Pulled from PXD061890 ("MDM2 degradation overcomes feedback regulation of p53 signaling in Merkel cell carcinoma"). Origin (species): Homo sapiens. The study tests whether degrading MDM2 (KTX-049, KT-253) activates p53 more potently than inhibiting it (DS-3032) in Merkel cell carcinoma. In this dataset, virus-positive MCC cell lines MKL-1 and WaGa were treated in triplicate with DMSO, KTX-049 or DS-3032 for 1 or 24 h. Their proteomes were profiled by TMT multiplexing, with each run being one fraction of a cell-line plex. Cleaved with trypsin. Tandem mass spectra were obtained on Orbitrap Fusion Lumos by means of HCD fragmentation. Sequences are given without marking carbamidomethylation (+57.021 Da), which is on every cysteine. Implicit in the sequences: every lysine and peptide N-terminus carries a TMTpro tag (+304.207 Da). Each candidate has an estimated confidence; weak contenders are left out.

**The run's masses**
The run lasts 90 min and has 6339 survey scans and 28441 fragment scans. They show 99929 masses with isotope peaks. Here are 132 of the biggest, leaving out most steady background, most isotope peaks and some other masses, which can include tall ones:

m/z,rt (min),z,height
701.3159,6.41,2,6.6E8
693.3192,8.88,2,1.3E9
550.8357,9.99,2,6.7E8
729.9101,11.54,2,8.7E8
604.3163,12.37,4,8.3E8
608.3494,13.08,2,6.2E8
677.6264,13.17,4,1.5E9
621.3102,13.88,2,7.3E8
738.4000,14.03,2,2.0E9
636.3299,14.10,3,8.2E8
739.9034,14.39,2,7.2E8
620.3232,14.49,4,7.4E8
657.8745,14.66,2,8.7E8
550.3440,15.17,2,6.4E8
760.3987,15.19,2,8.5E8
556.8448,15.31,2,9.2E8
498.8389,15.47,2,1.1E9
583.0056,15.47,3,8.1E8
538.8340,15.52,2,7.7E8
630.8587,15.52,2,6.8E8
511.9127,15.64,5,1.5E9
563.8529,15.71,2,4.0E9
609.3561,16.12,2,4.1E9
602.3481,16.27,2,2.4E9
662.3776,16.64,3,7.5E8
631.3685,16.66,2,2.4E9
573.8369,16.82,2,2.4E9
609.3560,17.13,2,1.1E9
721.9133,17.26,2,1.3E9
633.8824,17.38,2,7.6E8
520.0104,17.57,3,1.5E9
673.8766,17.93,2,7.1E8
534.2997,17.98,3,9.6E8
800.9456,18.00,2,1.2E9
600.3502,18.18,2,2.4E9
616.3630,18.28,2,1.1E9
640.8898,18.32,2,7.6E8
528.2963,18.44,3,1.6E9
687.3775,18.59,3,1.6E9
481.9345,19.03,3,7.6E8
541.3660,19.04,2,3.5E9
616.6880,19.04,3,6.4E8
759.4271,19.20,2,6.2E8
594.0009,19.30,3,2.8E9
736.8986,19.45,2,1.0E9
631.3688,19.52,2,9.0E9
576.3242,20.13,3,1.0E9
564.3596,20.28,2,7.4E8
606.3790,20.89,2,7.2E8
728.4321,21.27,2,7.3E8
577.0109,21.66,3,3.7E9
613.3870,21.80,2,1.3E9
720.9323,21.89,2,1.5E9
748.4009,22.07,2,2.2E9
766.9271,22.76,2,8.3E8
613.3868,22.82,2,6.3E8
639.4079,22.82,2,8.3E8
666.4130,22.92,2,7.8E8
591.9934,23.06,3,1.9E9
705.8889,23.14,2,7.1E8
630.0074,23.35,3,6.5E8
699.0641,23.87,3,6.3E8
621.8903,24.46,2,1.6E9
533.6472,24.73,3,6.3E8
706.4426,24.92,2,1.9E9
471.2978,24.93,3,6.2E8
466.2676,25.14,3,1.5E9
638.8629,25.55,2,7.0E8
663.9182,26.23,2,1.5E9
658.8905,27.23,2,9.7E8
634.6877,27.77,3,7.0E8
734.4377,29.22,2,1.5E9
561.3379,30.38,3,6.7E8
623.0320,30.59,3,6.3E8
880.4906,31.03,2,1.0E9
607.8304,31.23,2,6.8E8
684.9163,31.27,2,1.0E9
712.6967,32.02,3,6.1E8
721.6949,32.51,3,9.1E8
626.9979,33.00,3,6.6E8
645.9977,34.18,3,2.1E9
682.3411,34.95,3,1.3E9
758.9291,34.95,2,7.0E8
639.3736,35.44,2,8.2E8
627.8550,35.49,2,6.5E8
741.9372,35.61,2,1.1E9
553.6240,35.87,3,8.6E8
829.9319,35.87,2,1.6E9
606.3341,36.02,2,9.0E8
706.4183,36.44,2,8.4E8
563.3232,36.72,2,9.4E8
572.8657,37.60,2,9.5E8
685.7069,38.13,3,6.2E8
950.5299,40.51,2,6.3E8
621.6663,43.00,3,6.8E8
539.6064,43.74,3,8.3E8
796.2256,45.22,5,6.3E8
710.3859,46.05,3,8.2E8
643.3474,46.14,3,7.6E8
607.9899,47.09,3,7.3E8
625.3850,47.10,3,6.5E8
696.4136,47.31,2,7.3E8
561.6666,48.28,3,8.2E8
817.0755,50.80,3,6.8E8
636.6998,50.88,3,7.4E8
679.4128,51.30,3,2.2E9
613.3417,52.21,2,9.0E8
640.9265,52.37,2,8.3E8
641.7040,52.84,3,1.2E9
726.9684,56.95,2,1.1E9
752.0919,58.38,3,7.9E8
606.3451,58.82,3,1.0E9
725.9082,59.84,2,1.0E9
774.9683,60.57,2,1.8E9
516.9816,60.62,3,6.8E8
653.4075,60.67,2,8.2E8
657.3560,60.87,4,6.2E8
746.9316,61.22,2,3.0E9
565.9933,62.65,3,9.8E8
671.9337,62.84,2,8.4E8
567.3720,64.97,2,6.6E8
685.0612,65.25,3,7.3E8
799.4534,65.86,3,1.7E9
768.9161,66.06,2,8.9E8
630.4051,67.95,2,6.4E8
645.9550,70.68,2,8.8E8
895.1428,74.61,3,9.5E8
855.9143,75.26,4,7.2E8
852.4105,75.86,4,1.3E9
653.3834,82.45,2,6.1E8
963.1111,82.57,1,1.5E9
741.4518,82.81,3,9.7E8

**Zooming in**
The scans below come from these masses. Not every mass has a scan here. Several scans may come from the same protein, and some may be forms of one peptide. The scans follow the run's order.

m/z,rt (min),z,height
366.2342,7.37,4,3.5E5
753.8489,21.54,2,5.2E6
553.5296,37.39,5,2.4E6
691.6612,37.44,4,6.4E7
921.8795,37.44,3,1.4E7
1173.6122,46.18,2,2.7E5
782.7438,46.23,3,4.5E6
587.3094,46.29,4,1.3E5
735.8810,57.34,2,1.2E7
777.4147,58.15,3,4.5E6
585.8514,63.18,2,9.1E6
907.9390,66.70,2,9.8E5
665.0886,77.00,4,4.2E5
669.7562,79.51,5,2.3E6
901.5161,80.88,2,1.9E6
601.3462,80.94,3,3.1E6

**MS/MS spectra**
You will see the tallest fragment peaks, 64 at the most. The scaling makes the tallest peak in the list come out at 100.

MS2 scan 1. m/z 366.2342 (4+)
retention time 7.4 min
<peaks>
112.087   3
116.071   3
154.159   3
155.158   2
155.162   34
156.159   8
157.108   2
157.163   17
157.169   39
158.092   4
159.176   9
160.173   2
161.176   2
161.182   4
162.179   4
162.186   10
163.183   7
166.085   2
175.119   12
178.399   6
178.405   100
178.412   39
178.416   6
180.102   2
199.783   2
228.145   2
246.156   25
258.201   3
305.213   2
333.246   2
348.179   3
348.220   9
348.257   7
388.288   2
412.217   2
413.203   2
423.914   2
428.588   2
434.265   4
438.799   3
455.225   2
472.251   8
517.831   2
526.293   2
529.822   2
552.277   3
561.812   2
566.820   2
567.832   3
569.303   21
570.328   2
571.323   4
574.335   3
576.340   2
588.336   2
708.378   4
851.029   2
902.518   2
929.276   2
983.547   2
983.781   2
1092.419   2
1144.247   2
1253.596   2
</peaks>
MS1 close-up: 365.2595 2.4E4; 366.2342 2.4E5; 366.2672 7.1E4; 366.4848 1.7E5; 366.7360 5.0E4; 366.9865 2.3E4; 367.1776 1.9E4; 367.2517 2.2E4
Peptide: KRPPEAR (99%)
Assignments:
- imm(R-NH3), 112.087
- y1-H2O, 157.108
- y1-NH3, 158.092
- y1, 175.119
- y2-H2O, 228.145
- y2, 246.156
- cleaved tag, 305.213
- b2-NH3(2+), 438.799
- y4-NH3, 455.225
- y4, 472.251
- y5-NH3, 552.277
- y5, 569.303
- y6-NH3, 708.378

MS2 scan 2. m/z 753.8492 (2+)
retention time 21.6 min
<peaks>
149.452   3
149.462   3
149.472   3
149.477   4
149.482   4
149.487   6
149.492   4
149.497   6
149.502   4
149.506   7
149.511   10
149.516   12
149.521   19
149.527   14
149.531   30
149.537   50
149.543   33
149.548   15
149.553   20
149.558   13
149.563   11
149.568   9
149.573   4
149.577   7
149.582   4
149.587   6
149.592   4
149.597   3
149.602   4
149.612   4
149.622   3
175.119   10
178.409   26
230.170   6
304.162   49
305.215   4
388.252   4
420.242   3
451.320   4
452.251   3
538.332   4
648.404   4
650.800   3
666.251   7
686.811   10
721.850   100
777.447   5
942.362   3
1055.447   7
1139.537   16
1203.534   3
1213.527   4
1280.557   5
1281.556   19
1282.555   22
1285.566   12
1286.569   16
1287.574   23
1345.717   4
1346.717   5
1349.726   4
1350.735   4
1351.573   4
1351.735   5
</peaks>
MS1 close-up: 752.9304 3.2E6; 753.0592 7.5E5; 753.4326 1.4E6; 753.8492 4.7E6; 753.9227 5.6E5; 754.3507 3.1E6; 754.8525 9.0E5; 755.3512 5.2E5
Peptide: M[Oxidation]LFECSDER (90%)
Assignments:
- y1, 175.119
- y2, 304.162
- cleaved tag, 305.215
- b1, 452.251
- b3-CH4SO, 648.404
- y5, 666.251
- parent-CH4SO(2+), 721.850
- b4-CH4SO, 777.447
- y7, 942.362
- y8, 1055.447
- b7-CH4SO, 1139.537
- b7, 1203.534

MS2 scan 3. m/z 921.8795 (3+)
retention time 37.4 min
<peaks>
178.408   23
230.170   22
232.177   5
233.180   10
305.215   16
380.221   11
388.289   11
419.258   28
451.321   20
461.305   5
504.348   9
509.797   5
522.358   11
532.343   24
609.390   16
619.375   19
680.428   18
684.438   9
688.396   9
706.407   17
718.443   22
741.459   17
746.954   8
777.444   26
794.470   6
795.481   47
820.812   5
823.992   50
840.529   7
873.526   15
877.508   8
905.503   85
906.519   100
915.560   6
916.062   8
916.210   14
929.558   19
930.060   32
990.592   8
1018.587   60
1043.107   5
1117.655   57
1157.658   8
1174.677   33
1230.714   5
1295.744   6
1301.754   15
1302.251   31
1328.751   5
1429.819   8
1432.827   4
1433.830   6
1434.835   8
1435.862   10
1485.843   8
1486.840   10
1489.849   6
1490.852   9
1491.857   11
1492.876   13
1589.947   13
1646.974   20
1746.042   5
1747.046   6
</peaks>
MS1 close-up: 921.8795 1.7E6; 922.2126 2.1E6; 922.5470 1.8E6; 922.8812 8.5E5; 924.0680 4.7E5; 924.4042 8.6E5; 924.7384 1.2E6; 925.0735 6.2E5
Peptide: NISSAQIVGPGPKPEASAK (99%)
Assignments:
- cleaved tag, 305.215
- b1, 419.258
- y1, 451.321
- a2, 504.348
- y2, 522.358
- b2, 532.343
- y3, 609.390
- b3, 619.375
- y4, 680.428
- int PGPK, 684.438
- b4-H2O, 688.396
- b4, 706.407
- y8(2+), 718.443
- y9(2+), 746.954
- b5, 777.444
- y10(2+), 795.481
- y11(2+), 823.992
- y12(2+), 873.526
- a6, 877.508
- b6, 905.503
- y6, 906.519
- parent-NH3(3+), 916.210
- b13(2+), 929.558
- y13(2+), 930.060
- a7, 990.592
- b7, 1018.587
- b8, 1117.655
- b9-NH3, 1157.658
- b9, 1174.677
- b11, 1328.751
- y10, 1589.947
- y11, 1646.974
- y12, 1746.042
- y12 13C, 1747.046

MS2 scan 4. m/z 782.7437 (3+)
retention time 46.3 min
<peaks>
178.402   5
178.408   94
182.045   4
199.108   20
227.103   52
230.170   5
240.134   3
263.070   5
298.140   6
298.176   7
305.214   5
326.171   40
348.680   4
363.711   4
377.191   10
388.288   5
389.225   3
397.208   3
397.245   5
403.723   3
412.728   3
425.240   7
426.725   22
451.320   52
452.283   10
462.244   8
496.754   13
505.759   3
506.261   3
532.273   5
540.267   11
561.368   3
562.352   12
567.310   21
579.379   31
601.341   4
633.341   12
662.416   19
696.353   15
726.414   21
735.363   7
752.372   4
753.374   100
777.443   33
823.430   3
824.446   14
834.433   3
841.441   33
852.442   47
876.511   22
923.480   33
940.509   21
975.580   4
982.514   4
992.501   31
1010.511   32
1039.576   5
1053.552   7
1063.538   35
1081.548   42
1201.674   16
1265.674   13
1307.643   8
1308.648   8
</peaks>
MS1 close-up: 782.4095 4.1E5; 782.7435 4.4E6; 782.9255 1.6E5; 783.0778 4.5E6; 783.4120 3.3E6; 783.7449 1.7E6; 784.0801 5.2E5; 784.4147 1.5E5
Peptide: FDEGVASAPEVVDM[Oxidation]QK (99%)
Assignments:
- int PE-CO, 199.108
- int PE, 227.103
- int DM[Oxidation], 263.070
- int APE, 298.140
- cleaved tag, 305.214
- int PEV, 326.171
- y3(2+), 363.711
- int APEV, 397.208
- int PEVV, 425.240
- y1, 451.320
- b1, 452.283
- y5-NH3(2+), 462.244
- int PEVVD, 540.267
- y2-H2O, 561.368
- y2-NH3, 562.352
- b2, 567.310
- y2, 579.379
- y8-CH4SO(2+), 601.341
- y8(2+), 633.341
- y3-CH4SO, 662.416
- b3, 696.353
- y3, 726.414
- b4-H2O, 735.363
- b4, 753.374
- y4-CH4SO, 777.443
- y4-H2O, 823.430
- a5, 824.446
- b5-H2O, 834.433
- y4, 841.441
- b5, 852.442
- y5-CH4SO, 876.511
- b6, 923.480
- y5, 940.509
- y6-CH4SO, 975.580
- a7, 982.514
- b7-H2O, 992.501
- b7, 1010.511
- y6, 1039.576
- a8, 1053.552
- b8-H2O, 1063.538
- b8, 1081.548
- y8-CH4SO, 1201.674
- y8, 1265.674
- b10, 1307.643
- b10 13C, 1308.648

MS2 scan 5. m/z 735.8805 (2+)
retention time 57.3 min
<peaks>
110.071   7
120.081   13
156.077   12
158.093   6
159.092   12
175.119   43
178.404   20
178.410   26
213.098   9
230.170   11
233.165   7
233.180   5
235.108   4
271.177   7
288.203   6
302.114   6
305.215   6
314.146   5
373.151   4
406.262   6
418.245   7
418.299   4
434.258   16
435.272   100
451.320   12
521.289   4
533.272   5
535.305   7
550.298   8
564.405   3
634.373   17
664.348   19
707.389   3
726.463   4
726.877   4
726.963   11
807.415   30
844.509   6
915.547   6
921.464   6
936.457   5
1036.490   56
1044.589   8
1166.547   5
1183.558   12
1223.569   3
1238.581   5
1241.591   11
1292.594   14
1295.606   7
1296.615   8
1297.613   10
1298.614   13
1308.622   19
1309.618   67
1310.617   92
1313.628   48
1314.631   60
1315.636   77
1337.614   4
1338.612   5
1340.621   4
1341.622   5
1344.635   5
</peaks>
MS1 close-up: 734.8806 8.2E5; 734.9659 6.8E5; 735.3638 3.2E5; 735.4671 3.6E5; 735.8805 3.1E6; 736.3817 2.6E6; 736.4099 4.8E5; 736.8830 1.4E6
Peptide: ETEAWDFLR (99%)
Assignments:
- imm(F), 120.081
- y1-NH3, 158.093
- imm(W), 159.092
- y1, 175.119
- y2-NH3, 271.177
- y2, 288.203
- cleaved tag, 305.215
- int AWD, 373.151
- a1, 406.262
- y3-NH3, 418.245
- b1, 434.258
- y3, 435.272
- y4-NH3, 533.272
- b2, 535.305
- y4, 550.298
- b3, 664.348
- parent-H2O(2+), 726.877
- y6, 807.415
- b5, 921.464
- y7, 936.457
- b6, 1036.490
- b7, 1183.558

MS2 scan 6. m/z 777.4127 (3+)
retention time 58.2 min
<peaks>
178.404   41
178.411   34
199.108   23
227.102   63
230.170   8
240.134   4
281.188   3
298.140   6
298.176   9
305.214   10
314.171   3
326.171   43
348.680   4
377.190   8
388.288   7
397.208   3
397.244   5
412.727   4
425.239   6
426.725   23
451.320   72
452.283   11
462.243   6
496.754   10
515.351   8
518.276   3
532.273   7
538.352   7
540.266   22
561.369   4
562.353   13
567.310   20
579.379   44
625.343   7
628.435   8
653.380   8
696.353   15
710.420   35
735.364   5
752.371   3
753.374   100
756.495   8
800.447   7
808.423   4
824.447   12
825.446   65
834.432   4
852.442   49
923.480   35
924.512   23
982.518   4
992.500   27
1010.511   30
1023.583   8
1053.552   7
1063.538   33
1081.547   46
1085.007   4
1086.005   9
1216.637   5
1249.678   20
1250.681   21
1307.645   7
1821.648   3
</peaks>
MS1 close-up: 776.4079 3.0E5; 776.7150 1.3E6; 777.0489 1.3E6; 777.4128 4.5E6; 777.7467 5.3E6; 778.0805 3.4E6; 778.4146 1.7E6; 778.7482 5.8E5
Against scan 4, the neutral mass is about 15.99 Da lighter. The peaks in common include that scan's b4, b5, b6, b7, b8, b10, y1 and y2. Shifted by that mass: that scan's y3 to 710.420, y4 to 825.446, y5 to 924.512, y6 to 1023.583, y8 to 1249.678.
Peptide: FDEGVASAPEVVDMQK (99%)
Assignments:
- int PE-CO, 199.108
- int PE, 227.102
- int APE, 298.140
- cleaved tag, 305.214
- int VVD, 314.171
- int PEV, 326.171
- int APEV, 397.208
- int PEVV, 425.239
- y1, 451.320
- b1, 452.283
- int PEVVD, 540.266
- y2-H2O, 561.369
- y2-NH3, 562.353
- b2, 567.310
- y2, 579.379
- y8(2+), 625.343
- b3, 696.353
- y3, 710.420
- b4-H2O, 735.364
- b4, 753.374
- y4-NH3, 808.423
- a5, 824.447
- y4, 825.446
- b5-H2O, 834.432
- b5, 852.442
- b6, 923.480
- y5, 924.512
- a7, 982.518
- b7-H2O, 992.500
- b7, 1010.511
- y6, 1023.583
- a8, 1053.552
- b8-H2O, 1063.538
- b8, 1081.547
- y8, 1249.678
- y8 13C, 1250.681
- b10, 1307.645

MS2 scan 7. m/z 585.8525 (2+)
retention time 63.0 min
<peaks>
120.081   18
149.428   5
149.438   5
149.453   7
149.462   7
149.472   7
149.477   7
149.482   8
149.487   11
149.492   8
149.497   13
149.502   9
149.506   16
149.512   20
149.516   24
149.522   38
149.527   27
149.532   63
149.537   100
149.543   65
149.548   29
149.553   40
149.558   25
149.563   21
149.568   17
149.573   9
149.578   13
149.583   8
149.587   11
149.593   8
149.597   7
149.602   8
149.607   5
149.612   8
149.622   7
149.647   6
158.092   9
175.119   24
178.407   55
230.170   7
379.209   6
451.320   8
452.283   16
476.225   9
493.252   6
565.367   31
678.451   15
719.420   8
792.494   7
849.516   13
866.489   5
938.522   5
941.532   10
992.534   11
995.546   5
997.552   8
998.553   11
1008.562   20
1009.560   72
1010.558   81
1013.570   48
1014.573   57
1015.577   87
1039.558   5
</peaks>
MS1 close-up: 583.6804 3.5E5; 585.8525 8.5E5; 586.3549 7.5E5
Peptide: FLLNGFR (90%)
Assignments:
- imm(F), 120.081
- y1-NH3, 158.092
- y1, 175.119
- y3, 379.209
- b1, 452.283
- y4-NH3, 476.225
- y4, 493.252
- b2, 565.367
- b3, 678.451
- y6, 719.420
- b4, 792.494
- b5, 849.516

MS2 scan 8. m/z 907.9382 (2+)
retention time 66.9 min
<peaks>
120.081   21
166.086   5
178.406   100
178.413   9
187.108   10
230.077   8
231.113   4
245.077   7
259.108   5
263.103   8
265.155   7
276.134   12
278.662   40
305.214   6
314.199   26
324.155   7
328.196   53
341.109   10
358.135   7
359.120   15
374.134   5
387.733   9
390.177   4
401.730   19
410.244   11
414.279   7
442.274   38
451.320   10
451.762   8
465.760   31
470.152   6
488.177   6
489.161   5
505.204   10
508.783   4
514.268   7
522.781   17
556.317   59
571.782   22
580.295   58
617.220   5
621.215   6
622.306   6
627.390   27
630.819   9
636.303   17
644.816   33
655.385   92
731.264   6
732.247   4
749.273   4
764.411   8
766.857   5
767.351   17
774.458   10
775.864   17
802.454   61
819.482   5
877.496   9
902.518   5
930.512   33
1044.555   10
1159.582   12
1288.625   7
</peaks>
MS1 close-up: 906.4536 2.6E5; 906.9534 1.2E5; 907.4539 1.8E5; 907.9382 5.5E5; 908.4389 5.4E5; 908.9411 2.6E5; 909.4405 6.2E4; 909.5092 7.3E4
Peptide: HNVFQNDEFDVF (99%)
Assignments:
- imm(F), 120.081
- y1, 166.086
- int ND, 230.077
- int DE, 245.077
- int FD, 263.103
- y2, 265.155
- int FQ, 276.134
- cleaved tag, 305.214
- int NDE-H2O, 341.109
- int QND, 358.135
- int NDE, 359.120
- int FQN, 390.177
- a1, 414.279
- b1, 442.274
- int FQND, 505.204
- b6-NH3(2+), 514.268
- b6(2+), 522.781
- b2, 556.317
- b7-NH3(2+), 571.782
- b7(2+), 580.295
- a3, 627.390
- b8-NH3(2+), 636.303
- b8(2+), 644.816
- b3, 655.385
- b10-H2O(2+), 766.857
- b10-NH3(2+), 767.351
- a4, 774.458
- b10(2+), 775.864
- b4, 802.454
- a5, 902.518
- b5, 930.512
- b6, 1044.555
- b7, 1159.582
- b8, 1288.625

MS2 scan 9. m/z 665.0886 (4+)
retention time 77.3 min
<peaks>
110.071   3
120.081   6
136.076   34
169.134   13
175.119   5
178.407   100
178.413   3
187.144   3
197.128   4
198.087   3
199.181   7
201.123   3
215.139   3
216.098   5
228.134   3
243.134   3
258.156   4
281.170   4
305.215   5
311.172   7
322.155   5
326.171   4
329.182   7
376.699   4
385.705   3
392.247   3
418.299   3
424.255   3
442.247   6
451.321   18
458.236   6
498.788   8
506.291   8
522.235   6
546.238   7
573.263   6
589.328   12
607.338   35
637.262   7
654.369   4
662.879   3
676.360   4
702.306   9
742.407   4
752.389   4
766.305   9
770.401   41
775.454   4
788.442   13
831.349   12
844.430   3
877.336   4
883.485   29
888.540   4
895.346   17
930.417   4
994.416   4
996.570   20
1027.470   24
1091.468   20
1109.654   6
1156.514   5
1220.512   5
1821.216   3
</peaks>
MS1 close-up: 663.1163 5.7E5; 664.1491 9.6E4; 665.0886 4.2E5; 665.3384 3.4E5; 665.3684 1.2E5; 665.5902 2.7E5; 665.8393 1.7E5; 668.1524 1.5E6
Peptide: SNTYILINTLEPVEEDAEM[Oxidation]R (99%)
Assignments:
- imm(Y), 136.076
- int PV-CO, 169.134
- y1, 175.119
- int TL-CO, 187.144
- int PV, 197.128
- int NT-H2O, 198.087
- int TL, 215.139
- int NT, 216.098
- int IN, 228.134
- int LE, 243.134
- y2-CH4SO, 258.156
- cleaved tag, 305.215
- int INT-H2O, 311.172
- y2, 322.155
- int EPV, 326.171
- int INT, 329.182
- b1, 392.247
- y4-CH4SO, 458.236
- b2, 506.291
- y4, 522.235
- y9(2+), 546.238
- y5-CH4SO, 573.263
- b3-H2O, 589.328
- b3, 607.338
- y5, 637.262
- y6-CH4SO, 702.306
- a4, 742.407
- b4-H2O, 752.389
- y6, 766.305
- b4, 770.401
- y7-CH4SO, 831.349
- y7-H2O, 877.336
- b5, 883.485
- y7, 895.346
- y8-CH4SO, 930.417
- y8, 994.416
- b6, 996.570
- y9-CH4SO, 1027.470
- y9, 1091.468
- b7, 1109.654
- y10-CH4SO, 1156.514
- y10, 1220.512

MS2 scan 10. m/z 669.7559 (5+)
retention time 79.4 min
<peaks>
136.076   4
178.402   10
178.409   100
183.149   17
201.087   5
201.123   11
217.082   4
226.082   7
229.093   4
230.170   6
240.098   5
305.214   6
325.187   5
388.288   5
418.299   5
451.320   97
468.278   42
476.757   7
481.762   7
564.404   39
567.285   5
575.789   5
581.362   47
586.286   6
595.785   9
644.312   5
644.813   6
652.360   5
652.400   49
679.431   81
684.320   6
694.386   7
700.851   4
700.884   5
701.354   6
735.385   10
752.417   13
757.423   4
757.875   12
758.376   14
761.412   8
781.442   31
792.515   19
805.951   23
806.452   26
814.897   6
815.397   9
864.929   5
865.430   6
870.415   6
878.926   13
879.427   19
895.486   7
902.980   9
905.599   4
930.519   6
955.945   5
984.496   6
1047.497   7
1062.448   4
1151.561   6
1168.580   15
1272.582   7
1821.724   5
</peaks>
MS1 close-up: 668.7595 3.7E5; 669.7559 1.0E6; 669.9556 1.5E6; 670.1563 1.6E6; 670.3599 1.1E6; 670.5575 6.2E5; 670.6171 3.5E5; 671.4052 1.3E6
Peptide: none found

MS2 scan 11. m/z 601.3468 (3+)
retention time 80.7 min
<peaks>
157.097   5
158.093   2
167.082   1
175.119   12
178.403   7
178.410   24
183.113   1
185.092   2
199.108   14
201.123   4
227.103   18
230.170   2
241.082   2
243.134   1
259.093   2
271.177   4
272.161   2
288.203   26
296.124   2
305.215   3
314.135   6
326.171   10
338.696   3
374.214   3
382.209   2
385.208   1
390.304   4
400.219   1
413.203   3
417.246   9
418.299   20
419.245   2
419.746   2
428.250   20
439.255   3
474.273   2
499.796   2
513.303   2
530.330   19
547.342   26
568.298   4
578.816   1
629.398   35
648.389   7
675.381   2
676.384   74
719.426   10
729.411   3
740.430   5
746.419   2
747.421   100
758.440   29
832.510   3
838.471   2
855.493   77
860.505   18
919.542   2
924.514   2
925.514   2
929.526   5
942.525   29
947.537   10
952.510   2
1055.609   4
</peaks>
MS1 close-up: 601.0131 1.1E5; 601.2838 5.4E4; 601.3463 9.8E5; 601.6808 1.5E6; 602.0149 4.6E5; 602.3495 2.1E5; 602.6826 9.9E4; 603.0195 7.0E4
Peptide: LEEALSPEVLELR (99%)
Assignments:
- int SP-CO, 157.097
- y1-NH3, 158.093
- int SP-H2O, 167.082
- y1, 175.119
- int LS-H2O, 183.113
- int SP, 185.092
- int PE-CO, 199.108
- int LS, 201.123
- int PE, 227.103
- int EE-H2O, 241.082
- int LE, 243.134
- int EE, 259.093
- y2-NH3, 271.177
- int ALS, 272.161
- y2, 288.203
- int SPE-H2O, 296.124
- cleaved tag, 305.215
- int SPE, 314.135
- int PEV, 326.171
- a1, 390.304
- y3-NH3, 400.219
- int SPEV, 413.203
- y3, 417.246
- b1, 418.299
- y7-H2O(2+), 419.245
- y7(2+), 428.250
- int PEVL, 439.255
- y4-NH3, 513.303
- y4, 530.330
- b2, 547.342
- int PEVLE, 568.298
- y5, 629.398
- a3, 648.389
- b3, 676.384
- a4, 719.426
- b4-H2O, 729.411
- y6-H2O, 740.430
- b4, 747.421
- y6, 758.440
- a5, 832.510
- y7-NH3, 838.471
- y7, 855.493
- b5, 860.505
- a6, 919.542
- y8-H2O, 924.514
- y8-H2O 13C, 925.514
- b6-H2O, 929.526
- y8, 942.525
- b6, 947.537
- y9, 1055.609

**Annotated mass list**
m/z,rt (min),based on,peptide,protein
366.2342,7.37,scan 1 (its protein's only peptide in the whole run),KRPPEAR,RBM19 (rests on one peptide)
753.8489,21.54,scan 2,M[Oxidation]LFECSDER,KIFAP3
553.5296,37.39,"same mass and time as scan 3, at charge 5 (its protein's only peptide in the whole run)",NISSAQIVGPGPKPEASAK,IST1 (rests on one peptide)
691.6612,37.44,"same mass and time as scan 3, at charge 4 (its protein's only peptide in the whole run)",NISSAQIVGPGPKPEASAK,IST1 (rests on one peptide)
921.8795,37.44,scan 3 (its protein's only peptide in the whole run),NISSAQIVGPGPKPEASAK,IST1 (rests on one peptide)
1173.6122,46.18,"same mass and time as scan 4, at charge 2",FDEGVASAPEVVDM[Oxidation]QK,ASCC2
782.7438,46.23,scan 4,FDEGVASAPEVVDM[Oxidation]QK,ASCC2
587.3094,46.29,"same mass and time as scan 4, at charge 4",FDEGVASAPEVVDM[Oxidation]QK,ASCC2
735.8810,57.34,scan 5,ETEAWDFLR,NSMCE3
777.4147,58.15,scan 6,FDEGVASAPEVVDMQK,ASCC2
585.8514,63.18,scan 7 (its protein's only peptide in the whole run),FLLNGFR,RAF1 (rests on one peptide)
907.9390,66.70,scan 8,HNVFQNDEFDVF,ASCC2
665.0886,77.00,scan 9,SNTYILINTLEPVEEDAEM[Oxidation]R,NSMCE3
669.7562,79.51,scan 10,no label,-
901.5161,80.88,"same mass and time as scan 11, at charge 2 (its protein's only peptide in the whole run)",LEEALSPEVLELR,BOLA1 (rests on one peptide)
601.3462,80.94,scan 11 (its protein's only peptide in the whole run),LEEALSPEVLELR,BOLA1 (rests on one peptide)

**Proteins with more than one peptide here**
- Scans 4, 6 and 8: 2 peptides of Activating signal cointegrator 1 complex subunit 2 (ASCC2, Q9H1I8). These scans cover residues 102-117 and 537-548 of its 757 residues.
- Scans 5 and 9: 2 peptides of Non-structural maintenance of chromosomes element 3 homolog (NSMCE3, Q96MG7). These scans cover residues 149-168 and 195-203 of its 304 residues.